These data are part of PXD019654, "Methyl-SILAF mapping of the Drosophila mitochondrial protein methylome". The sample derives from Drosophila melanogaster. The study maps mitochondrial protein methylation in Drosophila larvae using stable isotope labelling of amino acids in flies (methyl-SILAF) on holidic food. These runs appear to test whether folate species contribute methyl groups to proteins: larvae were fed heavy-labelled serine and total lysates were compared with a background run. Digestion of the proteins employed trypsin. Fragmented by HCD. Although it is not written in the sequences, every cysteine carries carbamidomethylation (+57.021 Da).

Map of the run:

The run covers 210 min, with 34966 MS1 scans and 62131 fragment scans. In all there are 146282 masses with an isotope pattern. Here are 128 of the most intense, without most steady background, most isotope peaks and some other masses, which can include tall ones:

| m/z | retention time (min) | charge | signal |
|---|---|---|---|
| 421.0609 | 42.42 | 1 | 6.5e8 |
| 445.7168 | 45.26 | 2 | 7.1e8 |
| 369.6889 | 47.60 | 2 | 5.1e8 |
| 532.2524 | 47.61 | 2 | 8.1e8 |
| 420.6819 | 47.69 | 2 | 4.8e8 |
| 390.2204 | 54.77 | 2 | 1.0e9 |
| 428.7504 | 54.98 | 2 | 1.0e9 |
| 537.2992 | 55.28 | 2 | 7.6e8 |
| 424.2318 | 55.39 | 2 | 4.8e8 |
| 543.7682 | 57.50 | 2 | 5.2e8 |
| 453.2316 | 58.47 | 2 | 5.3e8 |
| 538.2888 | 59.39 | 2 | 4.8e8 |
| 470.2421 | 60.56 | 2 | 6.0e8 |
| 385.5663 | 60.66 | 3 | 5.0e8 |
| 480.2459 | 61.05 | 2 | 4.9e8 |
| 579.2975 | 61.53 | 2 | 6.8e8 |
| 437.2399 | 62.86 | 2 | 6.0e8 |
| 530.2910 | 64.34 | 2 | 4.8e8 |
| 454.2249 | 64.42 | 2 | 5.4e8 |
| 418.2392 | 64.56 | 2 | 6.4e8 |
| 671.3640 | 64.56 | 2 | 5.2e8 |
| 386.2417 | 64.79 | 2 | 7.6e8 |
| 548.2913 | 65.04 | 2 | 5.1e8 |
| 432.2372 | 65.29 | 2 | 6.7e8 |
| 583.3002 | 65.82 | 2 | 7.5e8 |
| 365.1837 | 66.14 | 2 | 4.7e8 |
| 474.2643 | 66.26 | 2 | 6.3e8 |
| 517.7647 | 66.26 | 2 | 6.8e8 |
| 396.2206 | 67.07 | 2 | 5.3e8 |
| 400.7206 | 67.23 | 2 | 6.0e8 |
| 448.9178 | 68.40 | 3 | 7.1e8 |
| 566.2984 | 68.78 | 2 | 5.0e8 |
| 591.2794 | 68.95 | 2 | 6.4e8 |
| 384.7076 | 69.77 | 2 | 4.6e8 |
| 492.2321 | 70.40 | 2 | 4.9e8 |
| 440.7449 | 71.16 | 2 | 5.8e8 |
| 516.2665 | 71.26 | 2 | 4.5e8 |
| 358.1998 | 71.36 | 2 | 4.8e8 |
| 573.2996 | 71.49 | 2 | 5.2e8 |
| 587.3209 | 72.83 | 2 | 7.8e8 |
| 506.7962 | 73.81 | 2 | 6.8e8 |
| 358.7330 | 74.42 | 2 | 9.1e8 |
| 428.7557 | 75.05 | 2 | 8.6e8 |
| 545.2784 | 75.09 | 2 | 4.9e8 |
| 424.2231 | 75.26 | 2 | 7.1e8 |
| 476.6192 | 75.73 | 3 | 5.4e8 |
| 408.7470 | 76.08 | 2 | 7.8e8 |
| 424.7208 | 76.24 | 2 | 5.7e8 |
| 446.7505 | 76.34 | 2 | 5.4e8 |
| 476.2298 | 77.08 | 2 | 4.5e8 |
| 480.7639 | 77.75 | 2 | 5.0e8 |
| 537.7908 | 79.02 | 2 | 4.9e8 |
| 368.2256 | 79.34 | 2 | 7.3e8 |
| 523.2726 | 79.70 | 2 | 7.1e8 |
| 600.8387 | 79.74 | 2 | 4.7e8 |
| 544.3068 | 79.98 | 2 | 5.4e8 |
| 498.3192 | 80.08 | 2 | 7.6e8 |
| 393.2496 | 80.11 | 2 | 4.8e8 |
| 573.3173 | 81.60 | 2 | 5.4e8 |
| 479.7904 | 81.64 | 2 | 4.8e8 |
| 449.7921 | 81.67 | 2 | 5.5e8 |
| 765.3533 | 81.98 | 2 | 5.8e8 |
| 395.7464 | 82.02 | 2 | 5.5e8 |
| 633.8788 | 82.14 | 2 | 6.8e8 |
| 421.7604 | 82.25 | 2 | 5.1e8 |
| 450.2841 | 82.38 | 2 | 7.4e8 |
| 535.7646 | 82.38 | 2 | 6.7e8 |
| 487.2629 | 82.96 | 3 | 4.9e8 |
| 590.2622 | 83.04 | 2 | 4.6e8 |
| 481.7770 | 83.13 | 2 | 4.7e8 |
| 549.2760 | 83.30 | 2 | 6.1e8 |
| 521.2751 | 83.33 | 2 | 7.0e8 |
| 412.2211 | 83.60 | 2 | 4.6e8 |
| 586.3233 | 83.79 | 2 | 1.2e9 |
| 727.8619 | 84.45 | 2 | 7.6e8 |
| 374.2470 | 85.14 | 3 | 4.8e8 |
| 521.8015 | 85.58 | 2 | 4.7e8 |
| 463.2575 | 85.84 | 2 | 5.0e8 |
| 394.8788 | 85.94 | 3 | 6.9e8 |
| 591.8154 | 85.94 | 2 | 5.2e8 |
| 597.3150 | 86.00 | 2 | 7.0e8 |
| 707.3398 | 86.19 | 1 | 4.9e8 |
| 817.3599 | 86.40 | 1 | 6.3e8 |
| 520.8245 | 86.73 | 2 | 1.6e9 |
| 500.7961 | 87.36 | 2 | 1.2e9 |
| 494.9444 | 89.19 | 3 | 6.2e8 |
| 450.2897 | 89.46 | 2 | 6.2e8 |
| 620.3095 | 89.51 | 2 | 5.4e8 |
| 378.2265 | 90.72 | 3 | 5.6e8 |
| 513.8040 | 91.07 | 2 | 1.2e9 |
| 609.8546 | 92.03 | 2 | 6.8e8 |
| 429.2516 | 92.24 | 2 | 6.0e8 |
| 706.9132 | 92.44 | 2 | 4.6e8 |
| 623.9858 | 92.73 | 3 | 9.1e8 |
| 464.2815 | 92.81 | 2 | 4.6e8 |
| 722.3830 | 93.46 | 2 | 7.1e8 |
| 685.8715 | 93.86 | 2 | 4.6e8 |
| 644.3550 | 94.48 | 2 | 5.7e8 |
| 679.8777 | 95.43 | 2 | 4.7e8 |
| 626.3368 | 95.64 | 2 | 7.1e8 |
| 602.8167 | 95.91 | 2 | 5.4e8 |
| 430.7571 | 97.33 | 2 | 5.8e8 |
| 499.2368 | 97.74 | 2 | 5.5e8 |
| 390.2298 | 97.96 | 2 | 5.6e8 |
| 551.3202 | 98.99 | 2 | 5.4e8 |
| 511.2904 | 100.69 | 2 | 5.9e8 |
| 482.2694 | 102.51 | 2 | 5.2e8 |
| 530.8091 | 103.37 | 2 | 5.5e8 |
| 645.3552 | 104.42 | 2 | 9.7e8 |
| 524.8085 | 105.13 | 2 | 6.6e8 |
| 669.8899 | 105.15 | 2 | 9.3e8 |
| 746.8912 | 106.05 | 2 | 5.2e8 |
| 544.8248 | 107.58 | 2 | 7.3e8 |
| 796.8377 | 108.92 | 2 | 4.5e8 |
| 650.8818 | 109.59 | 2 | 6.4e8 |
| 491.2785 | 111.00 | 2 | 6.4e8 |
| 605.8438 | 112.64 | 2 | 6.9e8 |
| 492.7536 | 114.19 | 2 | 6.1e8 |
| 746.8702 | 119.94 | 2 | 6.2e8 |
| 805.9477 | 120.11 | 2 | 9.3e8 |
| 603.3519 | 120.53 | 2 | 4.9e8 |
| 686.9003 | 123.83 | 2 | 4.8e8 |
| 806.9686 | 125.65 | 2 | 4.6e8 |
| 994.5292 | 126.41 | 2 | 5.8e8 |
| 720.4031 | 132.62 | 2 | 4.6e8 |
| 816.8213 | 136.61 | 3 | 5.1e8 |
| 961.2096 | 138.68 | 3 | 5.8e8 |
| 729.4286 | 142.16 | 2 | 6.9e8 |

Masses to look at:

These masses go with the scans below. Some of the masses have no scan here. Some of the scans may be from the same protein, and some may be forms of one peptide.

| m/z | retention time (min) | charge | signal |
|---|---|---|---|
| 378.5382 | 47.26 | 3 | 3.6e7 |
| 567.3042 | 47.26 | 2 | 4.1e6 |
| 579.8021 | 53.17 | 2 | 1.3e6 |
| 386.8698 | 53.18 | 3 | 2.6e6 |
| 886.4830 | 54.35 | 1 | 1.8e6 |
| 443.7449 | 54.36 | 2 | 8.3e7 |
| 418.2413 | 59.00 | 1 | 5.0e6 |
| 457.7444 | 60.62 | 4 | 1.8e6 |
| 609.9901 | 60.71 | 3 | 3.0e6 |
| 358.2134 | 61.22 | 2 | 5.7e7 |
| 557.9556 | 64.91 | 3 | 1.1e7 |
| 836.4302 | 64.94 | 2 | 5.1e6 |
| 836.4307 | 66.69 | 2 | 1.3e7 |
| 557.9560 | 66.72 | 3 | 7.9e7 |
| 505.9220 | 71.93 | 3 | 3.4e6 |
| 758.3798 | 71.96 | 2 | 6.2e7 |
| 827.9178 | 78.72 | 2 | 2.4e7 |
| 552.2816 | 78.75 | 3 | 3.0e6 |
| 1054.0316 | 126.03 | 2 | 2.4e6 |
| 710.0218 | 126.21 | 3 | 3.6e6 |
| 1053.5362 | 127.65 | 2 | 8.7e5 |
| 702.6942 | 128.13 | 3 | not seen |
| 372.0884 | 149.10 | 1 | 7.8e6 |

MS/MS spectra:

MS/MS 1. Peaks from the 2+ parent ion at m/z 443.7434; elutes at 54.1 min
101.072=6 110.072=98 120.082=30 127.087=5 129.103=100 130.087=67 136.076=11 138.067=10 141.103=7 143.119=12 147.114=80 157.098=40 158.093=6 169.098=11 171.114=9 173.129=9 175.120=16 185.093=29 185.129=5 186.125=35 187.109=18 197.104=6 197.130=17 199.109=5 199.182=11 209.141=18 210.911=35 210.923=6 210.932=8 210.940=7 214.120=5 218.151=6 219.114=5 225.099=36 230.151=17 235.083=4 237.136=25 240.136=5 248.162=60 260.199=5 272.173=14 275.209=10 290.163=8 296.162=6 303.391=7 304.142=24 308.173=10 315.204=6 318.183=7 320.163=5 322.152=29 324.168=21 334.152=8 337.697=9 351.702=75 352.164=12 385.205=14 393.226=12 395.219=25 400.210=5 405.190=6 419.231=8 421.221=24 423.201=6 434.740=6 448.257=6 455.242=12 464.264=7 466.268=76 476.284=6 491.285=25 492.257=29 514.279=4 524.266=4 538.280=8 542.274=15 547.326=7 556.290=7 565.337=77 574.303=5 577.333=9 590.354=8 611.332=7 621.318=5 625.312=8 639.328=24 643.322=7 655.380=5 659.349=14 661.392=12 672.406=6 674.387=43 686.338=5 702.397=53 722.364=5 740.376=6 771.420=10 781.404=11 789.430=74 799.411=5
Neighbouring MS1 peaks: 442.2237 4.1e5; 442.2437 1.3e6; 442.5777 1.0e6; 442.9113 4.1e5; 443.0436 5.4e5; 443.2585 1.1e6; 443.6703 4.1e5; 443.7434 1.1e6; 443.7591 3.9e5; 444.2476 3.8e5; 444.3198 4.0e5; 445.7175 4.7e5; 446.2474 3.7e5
Match: PSHVAFTK
P(correct): 99%
Protein: Heat shock 70 kDa protein cognate 5 (Hsc70-5, P29845)
Peak identities:
m/z 110.07: immonium H
m/z 120.08: immonium F
m/z 129.10: y_1-H2O
m/z 130.09: y_1-NH3
m/z 143.12: VA-CO internal
m/z 147.11: y_1
m/z 157.10: a_2
m/z 171.11: VA internal
m/z 185.09: b_2
m/z 197.10: SH-CO internal
m/z 209.14: HV-CO internal
m/z 219.11: AF internal
m/z 225.10: SH internal
m/z 230.15: y_2-H2O
m/z 237.14: HV internal
m/z 248.16: y_2
m/z 304.14: b_3-H2O
m/z 308.17: HVA internal
m/z 318.18: VAF internal
m/z 320.16: AFT internal
m/z 322.15: b_3
m/z 324.17: SHV internal
m/z 351.70: y_6^2
m/z 393.23: a_4
m/z 395.22: y_7^2
m/z 419.23: VAFT internal
m/z 421.22: b_4
m/z 434.74: parent-H2O^2
m/z 448.26: y_4-H2O
m/z 455.24: HVAF internal
m/z 464.26: a_5
m/z 466.27: y_4
m/z 492.26: b_5
m/z 547.33: y_5-H2O
m/z 565.34: y_5
m/z 611.33: a_6
m/z 621.32: b_6-H2O
m/z 639.33: b_6
m/z 702.40: y_6
m/z 722.36: b_7-H2O
m/z 740.38: b_7
m/z 771.42: y_7-H2O
m/z 789.43: y_7

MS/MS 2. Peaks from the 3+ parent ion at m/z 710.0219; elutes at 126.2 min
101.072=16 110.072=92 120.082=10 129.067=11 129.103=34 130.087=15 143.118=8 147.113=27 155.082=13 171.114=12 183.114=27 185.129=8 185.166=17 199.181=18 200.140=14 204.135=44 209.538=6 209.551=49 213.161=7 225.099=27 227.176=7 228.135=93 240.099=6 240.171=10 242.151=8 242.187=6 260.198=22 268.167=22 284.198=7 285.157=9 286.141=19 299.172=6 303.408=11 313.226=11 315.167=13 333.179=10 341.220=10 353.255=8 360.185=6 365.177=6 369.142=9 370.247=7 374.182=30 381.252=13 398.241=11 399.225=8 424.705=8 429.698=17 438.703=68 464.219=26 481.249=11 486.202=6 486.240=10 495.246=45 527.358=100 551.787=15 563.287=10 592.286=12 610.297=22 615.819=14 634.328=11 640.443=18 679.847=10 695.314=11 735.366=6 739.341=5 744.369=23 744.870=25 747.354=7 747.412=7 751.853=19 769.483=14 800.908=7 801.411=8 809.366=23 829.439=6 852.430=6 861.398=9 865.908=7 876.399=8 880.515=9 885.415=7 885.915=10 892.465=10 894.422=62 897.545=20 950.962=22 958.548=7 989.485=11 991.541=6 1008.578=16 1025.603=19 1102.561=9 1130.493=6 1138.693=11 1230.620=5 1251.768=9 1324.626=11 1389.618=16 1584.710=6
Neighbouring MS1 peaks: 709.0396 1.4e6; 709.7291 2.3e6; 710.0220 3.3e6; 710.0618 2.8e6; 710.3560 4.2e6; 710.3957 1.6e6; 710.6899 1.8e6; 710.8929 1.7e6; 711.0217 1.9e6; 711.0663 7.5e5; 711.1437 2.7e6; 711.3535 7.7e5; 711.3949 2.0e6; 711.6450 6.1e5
Match: not identified

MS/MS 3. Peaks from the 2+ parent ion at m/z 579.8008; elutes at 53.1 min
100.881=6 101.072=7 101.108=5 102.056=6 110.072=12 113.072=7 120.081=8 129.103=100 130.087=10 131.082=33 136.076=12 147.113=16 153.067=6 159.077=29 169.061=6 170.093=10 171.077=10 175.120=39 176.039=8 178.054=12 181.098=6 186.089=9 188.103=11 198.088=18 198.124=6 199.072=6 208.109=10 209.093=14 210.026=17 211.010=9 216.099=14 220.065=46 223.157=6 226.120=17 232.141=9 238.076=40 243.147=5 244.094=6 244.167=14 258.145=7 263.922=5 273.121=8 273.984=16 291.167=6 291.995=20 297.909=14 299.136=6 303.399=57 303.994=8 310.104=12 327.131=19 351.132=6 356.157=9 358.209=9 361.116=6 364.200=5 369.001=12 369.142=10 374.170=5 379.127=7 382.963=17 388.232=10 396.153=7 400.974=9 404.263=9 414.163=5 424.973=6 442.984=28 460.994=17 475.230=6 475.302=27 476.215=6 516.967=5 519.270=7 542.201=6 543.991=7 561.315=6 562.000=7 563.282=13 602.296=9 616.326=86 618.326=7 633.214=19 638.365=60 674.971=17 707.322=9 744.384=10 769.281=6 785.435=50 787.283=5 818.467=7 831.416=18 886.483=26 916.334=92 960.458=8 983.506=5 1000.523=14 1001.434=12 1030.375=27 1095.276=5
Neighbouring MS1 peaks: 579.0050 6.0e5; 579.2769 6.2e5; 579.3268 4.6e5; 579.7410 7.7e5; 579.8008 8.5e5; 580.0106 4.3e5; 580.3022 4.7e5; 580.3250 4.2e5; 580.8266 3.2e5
Match: SANTFYATKR
P(correct): 99%
Protein: Heat shock 70 kDa protein cognate 5 (Hsc70-5, P29845)
Peak identities:
m/z 101.11: immonium K
m/z 120.08: immonium F
m/z 131.08: a_2
m/z 136.08: immonium Y
m/z 159.08: b_2
m/z 175.12: y_1
m/z 273.12: b_3
m/z 356.16: b_4-H2O
m/z 374.17: b_4
m/z 404.26: y_3
m/z 475.30: y_4
m/z 638.37: y_5
m/z 785.44: y_6
m/z 886.48: y_7
m/z 983.51: y_8-NH3
m/z 1000.52: y_8

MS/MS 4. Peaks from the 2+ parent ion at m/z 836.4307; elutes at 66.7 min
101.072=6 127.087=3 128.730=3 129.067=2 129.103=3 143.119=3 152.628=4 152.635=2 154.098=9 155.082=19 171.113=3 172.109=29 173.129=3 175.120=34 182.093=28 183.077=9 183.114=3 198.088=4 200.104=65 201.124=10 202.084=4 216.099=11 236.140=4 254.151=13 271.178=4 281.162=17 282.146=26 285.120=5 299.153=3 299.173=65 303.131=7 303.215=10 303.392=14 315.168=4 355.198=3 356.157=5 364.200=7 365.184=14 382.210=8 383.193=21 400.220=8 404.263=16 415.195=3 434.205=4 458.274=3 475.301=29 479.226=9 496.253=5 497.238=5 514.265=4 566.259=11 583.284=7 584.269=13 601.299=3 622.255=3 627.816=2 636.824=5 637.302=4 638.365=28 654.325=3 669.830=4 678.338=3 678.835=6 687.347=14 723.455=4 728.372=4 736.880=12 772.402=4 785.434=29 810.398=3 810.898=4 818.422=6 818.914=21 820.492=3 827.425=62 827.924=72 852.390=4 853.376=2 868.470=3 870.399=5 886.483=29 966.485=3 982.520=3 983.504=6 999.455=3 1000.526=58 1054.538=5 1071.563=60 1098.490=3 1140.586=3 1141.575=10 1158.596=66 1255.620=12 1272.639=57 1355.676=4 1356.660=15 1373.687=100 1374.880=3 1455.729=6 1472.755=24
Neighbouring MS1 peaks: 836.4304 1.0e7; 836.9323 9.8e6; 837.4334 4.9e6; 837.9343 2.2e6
Relative to scan 3, the neutral mass is about 513.26 Da heavier. Recurring here: that scan's y_1, y_3, y_4, y_5, y_6, y_7 and y_8.
Match: QAVTNSANTFYATKR
P(correct): 99%
Protein: Heat shock 70 kDa protein cognate 5 (Hsc70-5, P29845)
Peak identities:
m/z 101.07: a_1
m/z 143.12: AV-CO internal
m/z 171.11: AV internal
m/z 172.11: a_2
m/z 173.13: VT-CO internal
m/z 175.12: y_1
m/z 182.09: b_2-H2O
m/z 183.08: b_2-NH3
m/z 183.11: VT-H2O internal
m/z 198.09: TN-H2O internal
m/z 200.10: b_2
m/z 201.12: VT internal
m/z 202.08: NS internal
m/z 216.10: TN internal
m/z 271.18: a_3
m/z 281.16: b_3-H2O
m/z 282.15: b_3-NH3
m/z 285.12: TNS-H2O internal
m/z 299.17: b_3
m/z 303.13: TNS internal
m/z 303.22: y_2
m/z 315.17: VTN internal
m/z 382.21: b_4-H2O
m/z 383.19: b_4-NH3
m/z 400.22: b_4
m/z 404.26: y_3
m/z 434.21: ANTF internal
m/z 458.27: y_4-NH3
m/z 475.30: y_4
m/z 496.25: b_5-H2O
m/z 497.24: b_5-NH3
m/z 514.27: b_5
m/z 583.28: b_6-H2O
m/z 584.27: b_6-NH3
m/z 601.30: b_6
m/z 627.82: y_11-H2O^2
m/z 636.82: y_11^2
m/z 638.37: y_5
m/z 654.33: b_7-H2O
m/z 678.34: y_12-H2O^2
m/z 678.84: y_12-NH3^2
m/z 687.35: y_12^2
m/z 728.37: y_13-NH3^2
m/z 736.88: y_13^2
m/z 772.40: y_14^2
m/z 785.43: y_6
m/z 827.43: parent-H2O^2
m/z 827.92: parent-NH3^2
m/z 868.47: y_7-H2O
m/z 870.40: b_9-NH3
m/z 886.48: y_7
m/z 982.52: y_8-H2O
m/z 983.50: y_8-NH3
m/z 1000.53: y_8
m/z 1054.54: y_9-NH3
m/z 1071.56: y_9
m/z 1140.59: y_10-H2O
m/z 1141.58: y_10-NH3
m/z 1158.60: y_10
m/z 1255.62: y_11-NH3
m/z 1272.64: y_11
m/z 1355.68: y_12-H2O
m/z 1356.66: y_12-NH3
m/z 1373.69: y_12
m/z 1455.73: y_13-NH3
m/z 1472.76: y_13

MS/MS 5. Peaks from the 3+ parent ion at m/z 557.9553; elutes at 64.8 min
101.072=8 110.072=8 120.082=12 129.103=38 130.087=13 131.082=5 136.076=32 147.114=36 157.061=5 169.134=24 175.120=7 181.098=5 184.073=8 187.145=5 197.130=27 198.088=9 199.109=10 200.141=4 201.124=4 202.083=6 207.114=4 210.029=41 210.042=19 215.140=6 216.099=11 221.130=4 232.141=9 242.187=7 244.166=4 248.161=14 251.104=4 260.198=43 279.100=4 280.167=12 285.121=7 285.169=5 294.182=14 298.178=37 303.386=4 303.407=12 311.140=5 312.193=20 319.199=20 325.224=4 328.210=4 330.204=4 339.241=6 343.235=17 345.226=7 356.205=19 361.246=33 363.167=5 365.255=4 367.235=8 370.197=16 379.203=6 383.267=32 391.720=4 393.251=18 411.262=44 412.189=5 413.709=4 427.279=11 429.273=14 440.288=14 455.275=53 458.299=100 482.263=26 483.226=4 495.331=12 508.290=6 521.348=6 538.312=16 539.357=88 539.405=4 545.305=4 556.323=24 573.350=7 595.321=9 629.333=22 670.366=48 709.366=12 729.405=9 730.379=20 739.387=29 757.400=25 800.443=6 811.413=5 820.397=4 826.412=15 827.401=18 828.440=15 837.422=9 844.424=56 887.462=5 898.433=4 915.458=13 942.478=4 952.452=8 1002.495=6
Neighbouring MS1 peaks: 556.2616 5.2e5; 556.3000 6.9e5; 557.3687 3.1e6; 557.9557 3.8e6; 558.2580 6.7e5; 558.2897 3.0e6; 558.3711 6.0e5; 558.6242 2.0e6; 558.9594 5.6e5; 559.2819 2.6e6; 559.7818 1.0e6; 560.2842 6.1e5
Match: RQAVTNSANTFYATK
P(correct): 99%
Protein: Heat shock 70 kDa protein cognate 5 (Hsc70-5, P29845)
Peak identities:
m/z 101.07: immonium Q
m/z 120.08: immonium F
m/z 129.10: y_1-H2O
m/z 130.09: y_1-NH3
m/z 136.08: immonium Y
m/z 147.11: y_1
m/z 248.16: y_2
m/z 285.17: b_2
m/z 319.20: y_3
m/z 328.21: a_3
m/z 356.21: b_3
m/z 363.17: NTF internal
m/z 370.20: b_7-H2O^2
m/z 379.20: b_7^2
m/z 412.19: TFY internal
m/z 413.71: y_7-H2O^2
m/z 427.28: a_4
m/z 455.28: b_4
m/z 482.26: y_4
m/z 483.23: TFYA internal
m/z 538.31: b_5-H2O
m/z 556.32: b_5
m/z 629.33: y_5
m/z 670.37: b_6
m/z 729.41: a_7
m/z 730.38: y_6
m/z 739.39: b_7-H2O
m/z 757.40: b_7
m/z 800.44: a_8
m/z 811.41: b_8-NH3
m/z 826.41: y_7-H2O
m/z 827.40: y_7-NH3
m/z 828.44: b_8
m/z 844.42: y_7
m/z 898.43: y_8-NH3
m/z 915.46: y_8
m/z 942.48: b_9
m/z 1002.50: y_9

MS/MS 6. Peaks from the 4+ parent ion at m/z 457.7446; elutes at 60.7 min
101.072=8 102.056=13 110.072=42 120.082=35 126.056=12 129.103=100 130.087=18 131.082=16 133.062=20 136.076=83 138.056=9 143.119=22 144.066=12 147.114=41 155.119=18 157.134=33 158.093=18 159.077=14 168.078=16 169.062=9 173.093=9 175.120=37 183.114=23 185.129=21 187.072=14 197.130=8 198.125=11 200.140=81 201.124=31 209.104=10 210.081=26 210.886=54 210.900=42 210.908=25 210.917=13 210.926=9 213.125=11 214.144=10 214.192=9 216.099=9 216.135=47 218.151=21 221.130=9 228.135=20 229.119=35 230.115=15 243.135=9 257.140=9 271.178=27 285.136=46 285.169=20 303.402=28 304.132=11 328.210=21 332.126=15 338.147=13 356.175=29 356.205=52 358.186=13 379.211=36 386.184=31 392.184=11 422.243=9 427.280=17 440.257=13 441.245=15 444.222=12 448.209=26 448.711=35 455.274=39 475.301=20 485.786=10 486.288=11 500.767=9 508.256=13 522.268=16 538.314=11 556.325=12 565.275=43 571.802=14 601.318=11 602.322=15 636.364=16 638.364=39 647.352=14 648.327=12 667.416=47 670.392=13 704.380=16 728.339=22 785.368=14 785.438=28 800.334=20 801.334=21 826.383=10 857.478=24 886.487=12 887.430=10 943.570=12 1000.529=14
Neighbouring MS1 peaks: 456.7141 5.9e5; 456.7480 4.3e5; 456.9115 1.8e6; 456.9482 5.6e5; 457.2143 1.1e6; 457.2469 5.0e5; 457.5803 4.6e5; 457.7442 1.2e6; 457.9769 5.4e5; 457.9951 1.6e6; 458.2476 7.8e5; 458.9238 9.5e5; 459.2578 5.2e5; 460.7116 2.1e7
Against scan 4, the neutral mass is about 156.10 Da heavier. Recurring here: scan 4's y_1, y_4, y_5, y_6, y_7 and y_8. Moved by the same mass: that scan's b_2 to 356.21 (b_3 here), b_3 to 455.27 (b_4 here), b_4 to 556.33 (b_5 here).
Match: RQAVTNSANTFYATKR
P(correct): 99%
Protein: Heat shock 70 kDa protein cognate 5 (Hsc70-5, P29845)
Peak identities:
m/z 101.07: immonium Q
m/z 120.08: immonium F
m/z 136.08: immonium Y
m/z 158.09: y_1-NH3
m/z 175.12: y_1
m/z 285.17: b_2
m/z 328.21: a_3
m/z 356.21: b_3
m/z 427.28: a_4
m/z 455.27: b_4
m/z 475.30: y_4
m/z 500.77: y_8^2
m/z 522.27: b_10^2
m/z 538.31: b_5-H2O
m/z 556.33: b_5
m/z 638.36: y_5
m/z 785.44: y_6
m/z 886.49: y_7
m/z 1000.53: y_8

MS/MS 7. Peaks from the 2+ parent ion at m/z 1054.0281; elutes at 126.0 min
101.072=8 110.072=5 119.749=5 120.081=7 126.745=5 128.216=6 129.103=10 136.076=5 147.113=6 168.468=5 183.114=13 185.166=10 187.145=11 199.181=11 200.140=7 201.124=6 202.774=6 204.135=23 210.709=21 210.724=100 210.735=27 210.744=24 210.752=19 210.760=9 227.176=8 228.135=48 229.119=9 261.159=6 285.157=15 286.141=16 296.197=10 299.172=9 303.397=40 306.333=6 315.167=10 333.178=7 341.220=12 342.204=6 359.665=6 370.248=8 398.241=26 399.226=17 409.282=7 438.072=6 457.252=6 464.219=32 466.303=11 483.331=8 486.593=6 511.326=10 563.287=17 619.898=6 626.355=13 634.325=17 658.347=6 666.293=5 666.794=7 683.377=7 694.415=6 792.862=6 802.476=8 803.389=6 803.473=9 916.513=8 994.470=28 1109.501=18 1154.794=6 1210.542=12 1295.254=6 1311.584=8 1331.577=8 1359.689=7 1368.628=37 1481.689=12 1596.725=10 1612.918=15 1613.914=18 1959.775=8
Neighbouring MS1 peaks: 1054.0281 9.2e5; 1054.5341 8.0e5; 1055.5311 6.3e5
Match: GAVIGIDLGTTN[+0.9840]SCLAVMEGK
P(correct): 99%
Protein: Heat shock 70 kDa protein cognate 5 (Hsc70-5, P29845)
Peak identities:
m/z 101.07: a_2
m/z 129.10: y_1-H2O
m/z 147.11: y_1
m/z 200.14: a_3
m/z 204.14: y_2
m/z 228.14: b_3
m/z 286.14: GID internal
m/z 315.17: y_3-H2O
m/z 333.18: y_3
m/z 341.22: b_4
m/z 342.20: IDL internal
m/z 370.25: a_5
m/z 398.24: b_5
m/z 399.23: IGID internal
m/z 464.22: y_4
m/z 483.33: a_6
m/z 511.33: b_6
m/z 563.29: y_5
m/z 626.36: b_7
m/z 634.33: y_6
m/z 994.47: y_9
m/z 1109.50: y_10
m/z 1210.54: y_11
m/z 1368.63: y_13
m/z 1481.69: y_14
m/z 1596.73: y_15

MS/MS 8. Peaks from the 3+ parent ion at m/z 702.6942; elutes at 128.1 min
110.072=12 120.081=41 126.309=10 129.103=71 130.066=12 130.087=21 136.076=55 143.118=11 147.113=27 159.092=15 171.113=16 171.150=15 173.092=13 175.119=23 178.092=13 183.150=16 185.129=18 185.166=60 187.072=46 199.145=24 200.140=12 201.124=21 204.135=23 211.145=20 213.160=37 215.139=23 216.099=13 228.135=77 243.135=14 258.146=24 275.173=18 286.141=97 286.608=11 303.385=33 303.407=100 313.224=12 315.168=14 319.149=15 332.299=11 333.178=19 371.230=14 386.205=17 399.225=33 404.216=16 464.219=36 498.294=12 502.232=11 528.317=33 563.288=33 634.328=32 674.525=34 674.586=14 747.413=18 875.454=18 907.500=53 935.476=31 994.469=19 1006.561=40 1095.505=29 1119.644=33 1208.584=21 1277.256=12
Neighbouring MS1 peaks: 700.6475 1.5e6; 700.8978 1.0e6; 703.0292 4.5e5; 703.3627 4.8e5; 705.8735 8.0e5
Relative to scan 7, this peptide measures about 0.98 Da lighter. Shared peaks include scan 7's b_3, y_1, y_2, y_3, y_4, y_5, y_6 and y_9.
Match: GAVIGIDLGTTNSCLAVMEGK
P(correct): 90%
Protein: Heat shock 70 kDa protein cognate 5 (Hsc70-5, P29845)
Peak identities:
m/z 129.10: y_1-H2O
m/z 130.09: y_1-NH3
m/z 147.11: y_1
m/z 200.14: a_3
m/z 204.14: y_2
m/z 228.14: b_3
m/z 315.17: y_3-H2O
m/z 333.18: y_3
m/z 464.22: y_4
m/z 563.29: y_5
m/z 634.33: y_6
m/z 747.41: y_7
m/z 994.47: y_9
Another precursor seems to contribute: DAVLVYNLLEQK [z=2] - b_2 187.07, y_2 275.17, b_3 286.14, b_4 399.23, y_3 404.22, b_5 498.29, y_8 1006.56, y_9 1119.64

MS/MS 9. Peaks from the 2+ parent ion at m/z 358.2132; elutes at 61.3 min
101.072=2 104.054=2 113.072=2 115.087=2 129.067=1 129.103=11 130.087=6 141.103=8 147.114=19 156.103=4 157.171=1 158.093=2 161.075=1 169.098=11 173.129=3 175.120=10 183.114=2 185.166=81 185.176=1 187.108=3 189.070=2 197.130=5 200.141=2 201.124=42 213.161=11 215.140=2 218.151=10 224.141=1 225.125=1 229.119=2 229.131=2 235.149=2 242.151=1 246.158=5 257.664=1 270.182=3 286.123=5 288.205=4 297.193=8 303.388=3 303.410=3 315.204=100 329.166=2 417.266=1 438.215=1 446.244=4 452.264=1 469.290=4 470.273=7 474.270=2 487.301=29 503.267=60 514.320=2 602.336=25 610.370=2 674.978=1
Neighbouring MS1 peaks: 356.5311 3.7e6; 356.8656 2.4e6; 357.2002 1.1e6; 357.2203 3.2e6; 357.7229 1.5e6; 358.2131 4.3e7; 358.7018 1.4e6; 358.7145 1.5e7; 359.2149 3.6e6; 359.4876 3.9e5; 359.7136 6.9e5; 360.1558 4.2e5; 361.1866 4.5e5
Match: LVGMPAK
P(correct): 95%
Protein: Heat shock 70 kDa protein cognate 5 (Hsc70-5, P29845)
Peak identities:
m/z 104.05: immonium M
m/z 129.10: y_1-H2O
m/z 130.09: y_1-NH3
m/z 141.10: PA-CO internal
m/z 147.11: y_1
m/z 161.08: GM-CO internal
m/z 169.10: PA internal
m/z 185.17: a_2
m/z 189.07: GM internal
m/z 200.14: y_2-H2O
m/z 201.12: y_2-NH3
m/z 213.16: b_2
m/z 218.15: y_2
m/z 270.18: b_3
m/z 286.12: GMP internal
m/z 297.19: y_3-H2O
m/z 315.20: y_3
m/z 446.24: y_4
m/z 503.27: y_5
m/z 602.34: y_6

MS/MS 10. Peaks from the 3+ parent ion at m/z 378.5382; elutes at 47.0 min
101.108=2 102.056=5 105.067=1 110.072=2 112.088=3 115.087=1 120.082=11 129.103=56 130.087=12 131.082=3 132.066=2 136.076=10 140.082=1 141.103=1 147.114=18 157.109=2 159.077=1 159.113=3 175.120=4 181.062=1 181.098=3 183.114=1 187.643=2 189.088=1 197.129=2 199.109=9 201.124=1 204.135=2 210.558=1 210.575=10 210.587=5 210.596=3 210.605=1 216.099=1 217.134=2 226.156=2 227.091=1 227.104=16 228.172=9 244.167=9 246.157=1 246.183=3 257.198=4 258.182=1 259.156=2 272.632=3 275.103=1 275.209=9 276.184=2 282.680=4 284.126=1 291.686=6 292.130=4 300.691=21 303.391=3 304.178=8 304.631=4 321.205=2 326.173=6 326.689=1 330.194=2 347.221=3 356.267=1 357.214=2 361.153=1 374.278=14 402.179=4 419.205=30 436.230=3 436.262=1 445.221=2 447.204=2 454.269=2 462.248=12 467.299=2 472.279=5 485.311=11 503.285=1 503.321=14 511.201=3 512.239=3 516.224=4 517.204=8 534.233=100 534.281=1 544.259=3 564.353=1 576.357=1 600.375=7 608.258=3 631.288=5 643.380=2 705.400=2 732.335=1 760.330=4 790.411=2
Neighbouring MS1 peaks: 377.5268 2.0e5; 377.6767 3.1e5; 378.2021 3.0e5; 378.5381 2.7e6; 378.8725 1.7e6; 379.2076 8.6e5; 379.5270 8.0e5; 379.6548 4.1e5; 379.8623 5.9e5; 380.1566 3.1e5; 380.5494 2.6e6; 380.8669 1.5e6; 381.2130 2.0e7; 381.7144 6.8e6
Match: RFDDPEVKK
P(correct): 99%
Protein: Heat shock 70 kDa protein cognate 5 (Hsc70-5, P29845)
Peak identities:
m/z 101.11: immonium K
m/z 102.06: immonium E
m/z 112.09: immonium R-NH3
m/z 120.08: immonium F
m/z 129.10: y_1-H2O
m/z 130.09: y_1-NH3
m/z 147.11: y_1
m/z 187.64: y_3^2
m/z 199.11: PE-CO internal
m/z 227.10: PE internal
m/z 228.17: VK internal
m/z 257.20: y_2-H2O
m/z 258.18: y_2-NH3
m/z 275.21: y_2
m/z 276.18: a_2
m/z 291.69: y_5-H2O^2
m/z 300.69: y_5^2
m/z 304.18: b_2
m/z 326.17: PEV internal
m/z 356.27: y_3-H2O
m/z 357.21: EVK internal
m/z 374.28: y_3
m/z 402.18: b_3-NH3
m/z 419.21: b_3
m/z 454.27: PEVK internal
m/z 485.31: y_4-H2O
m/z 503.32: y_4
m/z 516.22: b_4-H2O
m/z 517.20: b_4-NH3
m/z 534.23: b_4
m/z 600.38: y_5
m/z 631.29: b_5
m/z 732.34: a_6
m/z 760.33: b_6

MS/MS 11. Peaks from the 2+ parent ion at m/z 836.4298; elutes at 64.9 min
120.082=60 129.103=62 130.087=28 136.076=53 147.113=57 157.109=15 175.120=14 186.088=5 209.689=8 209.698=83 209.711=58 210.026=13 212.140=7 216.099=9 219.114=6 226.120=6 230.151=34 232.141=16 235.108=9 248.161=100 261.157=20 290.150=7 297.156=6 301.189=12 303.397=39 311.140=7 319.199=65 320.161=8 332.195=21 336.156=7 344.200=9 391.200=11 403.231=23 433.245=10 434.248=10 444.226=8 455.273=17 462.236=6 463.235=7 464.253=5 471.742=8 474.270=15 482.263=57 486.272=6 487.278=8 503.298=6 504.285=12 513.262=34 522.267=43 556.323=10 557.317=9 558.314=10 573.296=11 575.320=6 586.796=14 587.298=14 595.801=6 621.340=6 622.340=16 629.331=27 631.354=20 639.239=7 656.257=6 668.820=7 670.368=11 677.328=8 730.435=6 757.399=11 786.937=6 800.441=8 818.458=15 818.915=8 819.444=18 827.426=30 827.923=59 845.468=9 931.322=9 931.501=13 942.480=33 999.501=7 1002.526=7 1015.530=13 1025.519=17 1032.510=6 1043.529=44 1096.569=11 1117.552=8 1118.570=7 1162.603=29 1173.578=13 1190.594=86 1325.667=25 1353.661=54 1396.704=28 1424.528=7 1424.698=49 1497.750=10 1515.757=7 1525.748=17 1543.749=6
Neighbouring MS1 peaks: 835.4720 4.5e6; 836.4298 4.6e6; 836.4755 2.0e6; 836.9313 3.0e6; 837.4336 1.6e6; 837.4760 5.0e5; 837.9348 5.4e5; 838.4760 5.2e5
Same neutral mass as scan 5, at another charge and at about the same time. Recurring here: scan 5's b_6, b_7, b_9, y_1, y_2, y_3, y_4 and y_5.
Match: RQAVTNSANTFYATK
P(correct): 99%
Protein: Heat shock 70 kDa protein cognate 5 (Hsc70-5, P29845)
Peak identities:
m/z 120.08: immonium F
m/z 129.10: y_1-H2O
m/z 130.09: y_1-NH3
m/z 136.08: immonium Y
m/z 147.11: y_1
m/z 186.09: AN internal
m/z 216.10: TN internal
m/z 230.15: y_2-H2O
m/z 235.11: YA internal
m/z 248.16: y_2
m/z 301.19: y_3-H2O
m/z 311.14: FY internal
m/z 319.20: y_3
m/z 336.16: YAT internal
m/z 455.27: b_4
m/z 463.24: b_9-NH3^2
m/z 464.25: y_4-H2O
m/z 471.74: b_9^2
m/z 482.26: y_4
m/z 513.26: b_10-H2O^2
m/z 522.27: b_10^2
m/z 556.32: b_5
m/z 586.80: b_11-H2O^2
m/z 587.30: b_11-H2O^2 iso1
m/z 595.80: b_11^2
m/z 629.33: y_5
m/z 668.82: b_12-NH3^2
m/z 670.37: b_6
m/z 677.33: b_12^2
m/z 757.40: b_7
m/z 827.43: parent-H2O^2
m/z 827.92: parent-NH3^2
m/z 942.48: b_9
m/z 1015.53: a_10
m/z 1025.52: b_10-H2O
m/z 1043.53: b_10
m/z 1162.60: a_11
m/z 1173.58: b_11-NH3
m/z 1190.59: b_11
m/z 1325.67: a_12
m/z 1353.66: b_12
m/z 1396.70: a_13
m/z 1424.70: b_13
m/z 1497.75: y_14-H2O
m/z 1515.76: y_14
m/z 1525.75: b_14

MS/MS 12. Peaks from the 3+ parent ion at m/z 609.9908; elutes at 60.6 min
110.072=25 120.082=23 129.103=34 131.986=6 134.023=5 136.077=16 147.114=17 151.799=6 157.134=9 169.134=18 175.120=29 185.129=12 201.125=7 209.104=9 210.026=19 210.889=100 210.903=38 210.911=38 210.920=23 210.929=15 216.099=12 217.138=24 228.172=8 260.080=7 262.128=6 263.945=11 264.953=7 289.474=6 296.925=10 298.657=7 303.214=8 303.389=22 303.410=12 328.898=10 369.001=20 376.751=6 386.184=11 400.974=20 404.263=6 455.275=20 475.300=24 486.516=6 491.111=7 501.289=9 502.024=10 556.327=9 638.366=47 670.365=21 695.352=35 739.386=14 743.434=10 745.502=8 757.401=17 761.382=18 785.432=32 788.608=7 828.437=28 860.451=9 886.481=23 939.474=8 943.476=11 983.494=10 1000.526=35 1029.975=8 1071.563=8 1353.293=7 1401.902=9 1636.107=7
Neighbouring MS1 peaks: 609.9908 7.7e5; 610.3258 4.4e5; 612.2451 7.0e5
Same neutral mass as scan 6, at another charge and at about the same time. The peaks in common include that scan's b_4, b_5, y_1, y_4, y_5, y_6, y_7 and y_8.
Match: RQAVTNSANTFYATKR
P(correct): 99%
Protein: Heat shock 70 kDa protein cognate 5 (Hsc70-5, P29845)
Peak identities:
m/z 120.08: immonium F
m/z 136.08: immonium Y
m/z 175.12: y_1
m/z 303.21: y_2
m/z 404.26: y_3
m/z 455.28: b_4
m/z 475.30: y_4
m/z 556.33: b_5
m/z 638.37: y_5
m/z 670.37: b_6
m/z 739.39: b_7-H2O
m/z 757.40: b_7
m/z 785.43: y_6
m/z 828.44: b_8
m/z 886.48: y_7
m/z 983.49: y_8-NH3
m/z 1000.53: y_8
m/z 1071.56: y_9

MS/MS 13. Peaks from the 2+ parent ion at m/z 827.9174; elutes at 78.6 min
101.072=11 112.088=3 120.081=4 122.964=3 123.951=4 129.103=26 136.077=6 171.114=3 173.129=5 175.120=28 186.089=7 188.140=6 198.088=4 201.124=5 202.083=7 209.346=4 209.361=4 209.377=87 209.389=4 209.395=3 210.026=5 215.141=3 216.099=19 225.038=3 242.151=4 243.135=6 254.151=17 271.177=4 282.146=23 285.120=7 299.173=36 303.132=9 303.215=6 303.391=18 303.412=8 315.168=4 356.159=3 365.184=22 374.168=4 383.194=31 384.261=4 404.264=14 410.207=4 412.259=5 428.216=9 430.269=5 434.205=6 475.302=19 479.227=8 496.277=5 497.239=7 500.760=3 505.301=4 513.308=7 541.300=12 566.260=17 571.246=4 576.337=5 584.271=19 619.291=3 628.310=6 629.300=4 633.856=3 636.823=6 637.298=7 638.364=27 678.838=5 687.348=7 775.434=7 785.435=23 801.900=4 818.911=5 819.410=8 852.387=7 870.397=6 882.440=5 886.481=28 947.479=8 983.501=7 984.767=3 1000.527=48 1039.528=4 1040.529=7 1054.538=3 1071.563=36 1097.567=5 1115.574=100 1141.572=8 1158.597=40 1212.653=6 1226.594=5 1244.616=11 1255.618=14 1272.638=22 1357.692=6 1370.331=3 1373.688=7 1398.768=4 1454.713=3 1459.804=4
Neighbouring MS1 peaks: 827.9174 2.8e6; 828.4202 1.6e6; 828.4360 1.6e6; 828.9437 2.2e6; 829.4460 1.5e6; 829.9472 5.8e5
Relative to scan 4, this peptide measures about 17.03 Da lighter. Recurring here: scan 4's y_7, y_8, y_9, y_10, y_11, y_11^2, y_12 and y_12^2. Moved by the same mass: scan 4's b_3 to 282.15, b_4 to 383.19, b_5 to 497.24, b_6 to 584.27.
Match: [-17.0265]-QAVTNSANTFYATKR
P(correct): 99%
Protein: Heat shock 70 kDa protein cognate 5 (Hsc70-5, P29845)
Peak identities:
m/z 101.07: immonium Q
m/z 112.09: immonium R-NH3
m/z 120.08: immonium F
m/z 136.08: immonium Y
m/z 173.13: VT-CO internal
m/z 175.12: y_1
m/z 186.09: AN internal
m/z 198.09: TN-H2O internal
m/z 201.12: VT internal
m/z 202.08: NS internal
m/z 216.10: TN internal
m/z 254.15: a_3
m/z 282.15: b_3
m/z 285.12: TNS-H2O internal
m/z 303.13: TNS internal
m/z 303.22: y_2
m/z 315.17: VTN internal
m/z 365.18: b_4-H2O
m/z 374.17: TNSA internal
m/z 383.19: b_4
m/z 404.26: y_3
m/z 434.21: ANTF internal
m/z 475.30: y_4
m/z 479.23: b_5-H2O
m/z 497.24: b_5
m/z 566.26: b_6-H2O
m/z 584.27: b_6
m/z 628.31: y_11-NH3^2
m/z 636.82: y_11^2
m/z 637.30: b_7-H2O
m/z 638.36: y_5
m/z 678.84: y_12-NH3^2
m/z 687.35: y_12^2
m/z 785.44: y_6
m/z 818.91: parent-H2O^2
m/z 819.41: parent-NH3^2
m/z 852.39: b_9-H2O
m/z 870.40: b_9
m/z 886.48: y_7
m/z 983.50: y_8-NH3
m/z 1000.53: y_8
m/z 1054.54: y_9-NH3
m/z 1071.56: y_9
m/z 1141.57: y_10-NH3
m/z 1158.60: y_10
m/z 1255.62: y_11-NH3
m/z 1272.64: y_11
m/z 1373.69: y_12
Another precursor seems to contribute: LGQLEPAGDAGAAGTISK [z=2] - b_2 171.11, b_3 299.17, b_4 412.26, y_5 505.30, b_5 541.30, y_6 576.34, y_9 775.43, y_11 947.48, y_13 1115.57, y_14 1244.62

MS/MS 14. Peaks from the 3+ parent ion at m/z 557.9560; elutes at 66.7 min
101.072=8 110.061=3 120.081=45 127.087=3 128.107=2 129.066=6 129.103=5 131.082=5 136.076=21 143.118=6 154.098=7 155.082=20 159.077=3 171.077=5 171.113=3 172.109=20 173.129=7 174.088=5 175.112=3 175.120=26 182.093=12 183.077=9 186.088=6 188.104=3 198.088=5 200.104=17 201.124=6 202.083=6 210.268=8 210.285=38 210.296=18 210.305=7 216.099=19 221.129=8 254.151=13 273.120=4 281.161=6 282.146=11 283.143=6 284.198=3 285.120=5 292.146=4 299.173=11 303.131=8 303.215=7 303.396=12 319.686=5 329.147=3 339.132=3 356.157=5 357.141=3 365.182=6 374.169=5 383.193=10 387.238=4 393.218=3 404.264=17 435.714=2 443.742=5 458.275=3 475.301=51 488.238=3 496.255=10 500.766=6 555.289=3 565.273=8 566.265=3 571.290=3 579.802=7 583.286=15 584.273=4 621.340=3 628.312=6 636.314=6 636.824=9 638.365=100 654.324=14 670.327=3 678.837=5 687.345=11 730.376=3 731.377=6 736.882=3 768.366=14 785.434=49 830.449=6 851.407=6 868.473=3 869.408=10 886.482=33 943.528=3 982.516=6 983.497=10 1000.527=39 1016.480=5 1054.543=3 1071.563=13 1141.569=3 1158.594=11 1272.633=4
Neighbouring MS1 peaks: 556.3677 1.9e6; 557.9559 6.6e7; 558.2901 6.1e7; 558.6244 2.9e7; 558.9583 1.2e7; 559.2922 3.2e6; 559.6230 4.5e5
The same neutral mass as scan 4, at another charge and at about the same time. Recurring here: scan 4's y_7, y_8, y_9, y_10, y_11, y_11^2, y_12^2 and y_13^2.
Match: QAVTNSANTFYATKR
P(correct): 99%
Protein: Heat shock 70 kDa protein cognate 5 (Hsc70-5, P29845)
Peak identities:
m/z 101.07: a_1
m/z 120.08: immonium F
m/z 131.08: SA-CO internal
m/z 136.08: immonium Y
m/z 143.12: AV-CO internal
m/z 159.08: SA internal
m/z 171.11: AV internal
m/z 172.11: a_2
m/z 173.13: VT-CO internal
m/z 174.09: NS-CO internal
m/z 175.12: y_1
m/z 182.09: b_2-H2O
m/z 183.08: b_2-NH3
m/z 186.09: AN internal
m/z 188.10: TN-CO internal
m/z 198.09: TN-H2O internal
m/z 200.10: b_2
m/z 201.12: VT internal
m/z 202.08: NS internal
m/z 216.10: TN internal
m/z 273.12: NSA internal
m/z 281.16: b_3-H2O
m/z 282.15: b_3-NH3
m/z 285.12: TNS-H2O internal
m/z 299.17: b_3
m/z 303.13: TNS internal
m/z 303.22: y_2
m/z 319.69: y_5^2
m/z 374.17: TNSA internal
m/z 383.19: b_4-NH3
m/z 387.24: y_3-NH3
m/z 393.22: y_6^2
m/z 404.26: y_3
m/z 443.74: y_7^2
m/z 458.28: y_4-NH3
m/z 475.30: y_4
m/z 496.26: b_5-H2O
m/z 500.77: y_8^2
m/z 571.29: y_10-NH3^2
m/z 579.80: y_10^2
m/z 583.29: b_6-H2O
m/z 584.27: b_6-NH3
m/z 621.34: y_5-NH3
m/z 628.31: y_11-NH3^2
m/z 636.82: y_11^2
m/z 638.37: y_5
m/z 654.32: b_7-H2O
m/z 678.84: y_12-NH3^2
m/z 687.35: y_12^2
m/z 736.88: y_13^2
m/z 768.37: b_8-H2O
m/z 785.43: y_6
m/z 868.47: y_7-H2O
m/z 869.41: b_9-H2O
m/z 886.48: y_7
m/z 982.52: y_8-H2O
m/z 983.50: y_8-NH3
m/z 1000.53: y_8
m/z 1016.48: b_10-H2O
m/z 1054.54: y_9-NH3
m/z 1071.56: y_9
m/z 1141.57: y_10-NH3
m/z 1158.59: y_10
m/z 1272.63: y_11

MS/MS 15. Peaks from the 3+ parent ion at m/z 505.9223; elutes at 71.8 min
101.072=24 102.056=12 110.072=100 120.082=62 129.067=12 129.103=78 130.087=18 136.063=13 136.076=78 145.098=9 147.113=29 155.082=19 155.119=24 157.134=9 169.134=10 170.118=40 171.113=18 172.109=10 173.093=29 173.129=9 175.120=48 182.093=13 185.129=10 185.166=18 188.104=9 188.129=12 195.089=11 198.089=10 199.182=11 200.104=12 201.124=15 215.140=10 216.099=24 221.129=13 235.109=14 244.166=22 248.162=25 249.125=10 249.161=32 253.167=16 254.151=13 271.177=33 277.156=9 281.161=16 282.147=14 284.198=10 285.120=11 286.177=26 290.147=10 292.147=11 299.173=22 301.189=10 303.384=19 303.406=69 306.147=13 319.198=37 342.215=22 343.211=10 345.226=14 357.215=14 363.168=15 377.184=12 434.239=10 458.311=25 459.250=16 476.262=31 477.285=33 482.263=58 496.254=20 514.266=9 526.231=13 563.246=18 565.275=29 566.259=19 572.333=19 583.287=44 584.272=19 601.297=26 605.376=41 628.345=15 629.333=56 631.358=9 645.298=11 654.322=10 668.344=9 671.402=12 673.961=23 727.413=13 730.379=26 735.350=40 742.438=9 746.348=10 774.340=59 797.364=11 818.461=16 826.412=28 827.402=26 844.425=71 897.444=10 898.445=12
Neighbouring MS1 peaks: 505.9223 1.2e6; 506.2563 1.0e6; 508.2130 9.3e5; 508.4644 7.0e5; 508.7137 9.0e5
Against scan 5, the neutral mass is about 156.10 Da lighter. Shared peaks include scan 5's y_1, y_2, y_3, y_4, y_5, y_6 and y_7. Moved by the same mass: scan 5's b_3 to 200.10 (b_2 here), b_4 to 299.17 (b_3 here), b_6 to 514.27 (b_5 here), b_7 to 601.30 (b_6 here).
Match: QAVTNSANTFYATK
P(correct): 99%
Protein: Heat shock 70 kDa protein cognate 5 (Hsc70-5, P29845)
Peak identities:
m/z 101.07: a_1
m/z 120.08: immonium F
m/z 129.10: y_1-H2O
m/z 130.09: y_1-NH3
m/z 136.08: immonium Y
m/z 147.11: y_1
m/z 172.11: a_2
m/z 182.09: b_2-H2O
m/z 200.10: b_2
m/z 248.16: y_2
m/z 271.18: a_3
m/z 281.16: b_3-H2O
m/z 282.15: b_3-NH3
m/z 299.17: b_3
m/z 301.19: y_3-H2O
m/z 319.20: y_3
m/z 363.17: NTF internal
m/z 482.26: y_4
m/z 496.25: b_5-H2O
m/z 514.27: b_5
m/z 526.23: NTFY internal
m/z 583.29: b_6-H2O
m/z 584.27: b_6-NH3
m/z 601.30: b_6
m/z 629.33: y_5
m/z 654.32: b_7-H2O
m/z 730.38: y_6
m/z 826.41: y_7-H2O
m/z 827.40: y_7-NH3
m/z 844.43: y_7
m/z 897.44: y_8-H2O

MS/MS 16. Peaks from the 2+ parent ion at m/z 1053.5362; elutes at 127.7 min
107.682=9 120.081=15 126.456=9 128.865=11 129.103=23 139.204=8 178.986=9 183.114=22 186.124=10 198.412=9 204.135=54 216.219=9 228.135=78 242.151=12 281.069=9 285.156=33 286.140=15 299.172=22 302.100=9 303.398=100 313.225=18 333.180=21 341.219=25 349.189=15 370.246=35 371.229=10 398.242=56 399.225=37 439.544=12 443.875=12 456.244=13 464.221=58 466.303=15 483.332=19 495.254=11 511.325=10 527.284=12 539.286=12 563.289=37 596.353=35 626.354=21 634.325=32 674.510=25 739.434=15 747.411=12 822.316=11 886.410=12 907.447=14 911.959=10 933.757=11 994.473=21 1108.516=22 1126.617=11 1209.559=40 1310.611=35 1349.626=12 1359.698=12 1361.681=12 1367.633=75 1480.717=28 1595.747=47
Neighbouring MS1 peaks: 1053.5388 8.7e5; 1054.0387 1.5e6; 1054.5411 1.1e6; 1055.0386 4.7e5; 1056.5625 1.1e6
Same neutral mass as scan 8, at another charge and at about the same time. Recurring here: that scan's b_3, y_2, y_3, y_4, y_5, y_6, y_7 and y_9.
Match: GAVIGIDLGTTNSCLAVMEGK
P(correct): 99%
Protein: Heat shock 70 kDa protein cognate 5 (Hsc70-5, P29845)
Peak identities:
m/z 129.10: y_1-H2O
m/z 186.12: y_2-H2O
m/z 204.14: y_2
m/z 228.14: b_3
m/z 286.14: GID internal
m/z 313.23: a_4
m/z 333.18: y_3
m/z 341.22: b_4
m/z 370.25: a_5
m/z 398.24: b_5
m/z 399.23: IGID internal
m/z 464.22: y_4
m/z 483.33: a_6
m/z 511.33: b_6
m/z 563.29: y_5
m/z 626.35: b_7
m/z 634.33: y_6
m/z 739.43: b_8
m/z 747.41: y_7
m/z 907.45: y_8
m/z 994.47: y_9
m/z 1108.52: y_10
m/z 1209.56: y_11
m/z 1310.61: y_12
m/z 1349.63: y_13-H2O
m/z 1367.63: y_13
m/z 1480.72: y_14
m/z 1595.75: y_15

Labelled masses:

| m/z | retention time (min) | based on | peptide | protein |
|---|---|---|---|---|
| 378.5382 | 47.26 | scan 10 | RFDDPEVKK | Hsc70-5 |
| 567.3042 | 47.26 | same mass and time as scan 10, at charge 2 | RFDDPEVKK | Hsc70-5 |
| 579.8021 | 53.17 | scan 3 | SANTFYATKR | Hsc70-5 |
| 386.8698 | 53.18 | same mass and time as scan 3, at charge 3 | SANTFYATKR | Hsc70-5 |
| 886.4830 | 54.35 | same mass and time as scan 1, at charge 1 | PSHVAFTK | Hsc70-5 |
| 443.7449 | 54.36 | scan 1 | PSHVAFTK | Hsc70-5 |
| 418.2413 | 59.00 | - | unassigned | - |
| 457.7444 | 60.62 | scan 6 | RQAVTNSANTFYATKR | Hsc70-5 |
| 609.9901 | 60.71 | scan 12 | RQAVTNSANTFYATKR | Hsc70-5 |
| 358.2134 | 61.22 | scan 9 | LVGMPAK | Hsc70-5 |
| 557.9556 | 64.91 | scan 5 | RQAVTNSANTFYATK | Hsc70-5 |
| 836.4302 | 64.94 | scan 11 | RQAVTNSANTFYATK | Hsc70-5 |
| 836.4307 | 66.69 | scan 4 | QAVTNSANTFYATKR | Hsc70-5 |
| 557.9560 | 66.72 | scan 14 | QAVTNSANTFYATKR | Hsc70-5 |
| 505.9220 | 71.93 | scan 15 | QAVTNSANTFYATK | Hsc70-5 |
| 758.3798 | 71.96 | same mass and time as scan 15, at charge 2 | QAVTNSANTFYATK | Hsc70-5 |
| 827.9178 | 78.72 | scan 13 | [-17.0265]-QAVTNSANTFYATKR | Hsc70-5 |
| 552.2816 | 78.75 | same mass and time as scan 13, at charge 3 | [-17.0265]-QAVTNSANTFYATKR | Hsc70-5 |
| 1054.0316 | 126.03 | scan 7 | GAVIGIDLGTTN[+0.9840]SCLAVMEGK | Hsc70-5 |
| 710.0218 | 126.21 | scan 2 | unassigned | - |
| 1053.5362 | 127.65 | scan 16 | GAVIGIDLGTTNSCLAVMEGK | Hsc70-5 |
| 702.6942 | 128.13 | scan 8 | GAVIGIDLGTTNSCLAVMEGK | Hsc70-5 |
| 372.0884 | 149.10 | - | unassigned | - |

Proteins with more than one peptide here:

- Scans 1, 3, 4, 5, 6, 7, 8, 9, 10, 11, 12, 13, 14, 15 and 16: 9 peptides of Heat shock 70 kDa protein cognate 5 (Hsc70-5, P29845). These scans cover residues 52-72, 87-94, 99-121 and 126-134 of its 686 residues.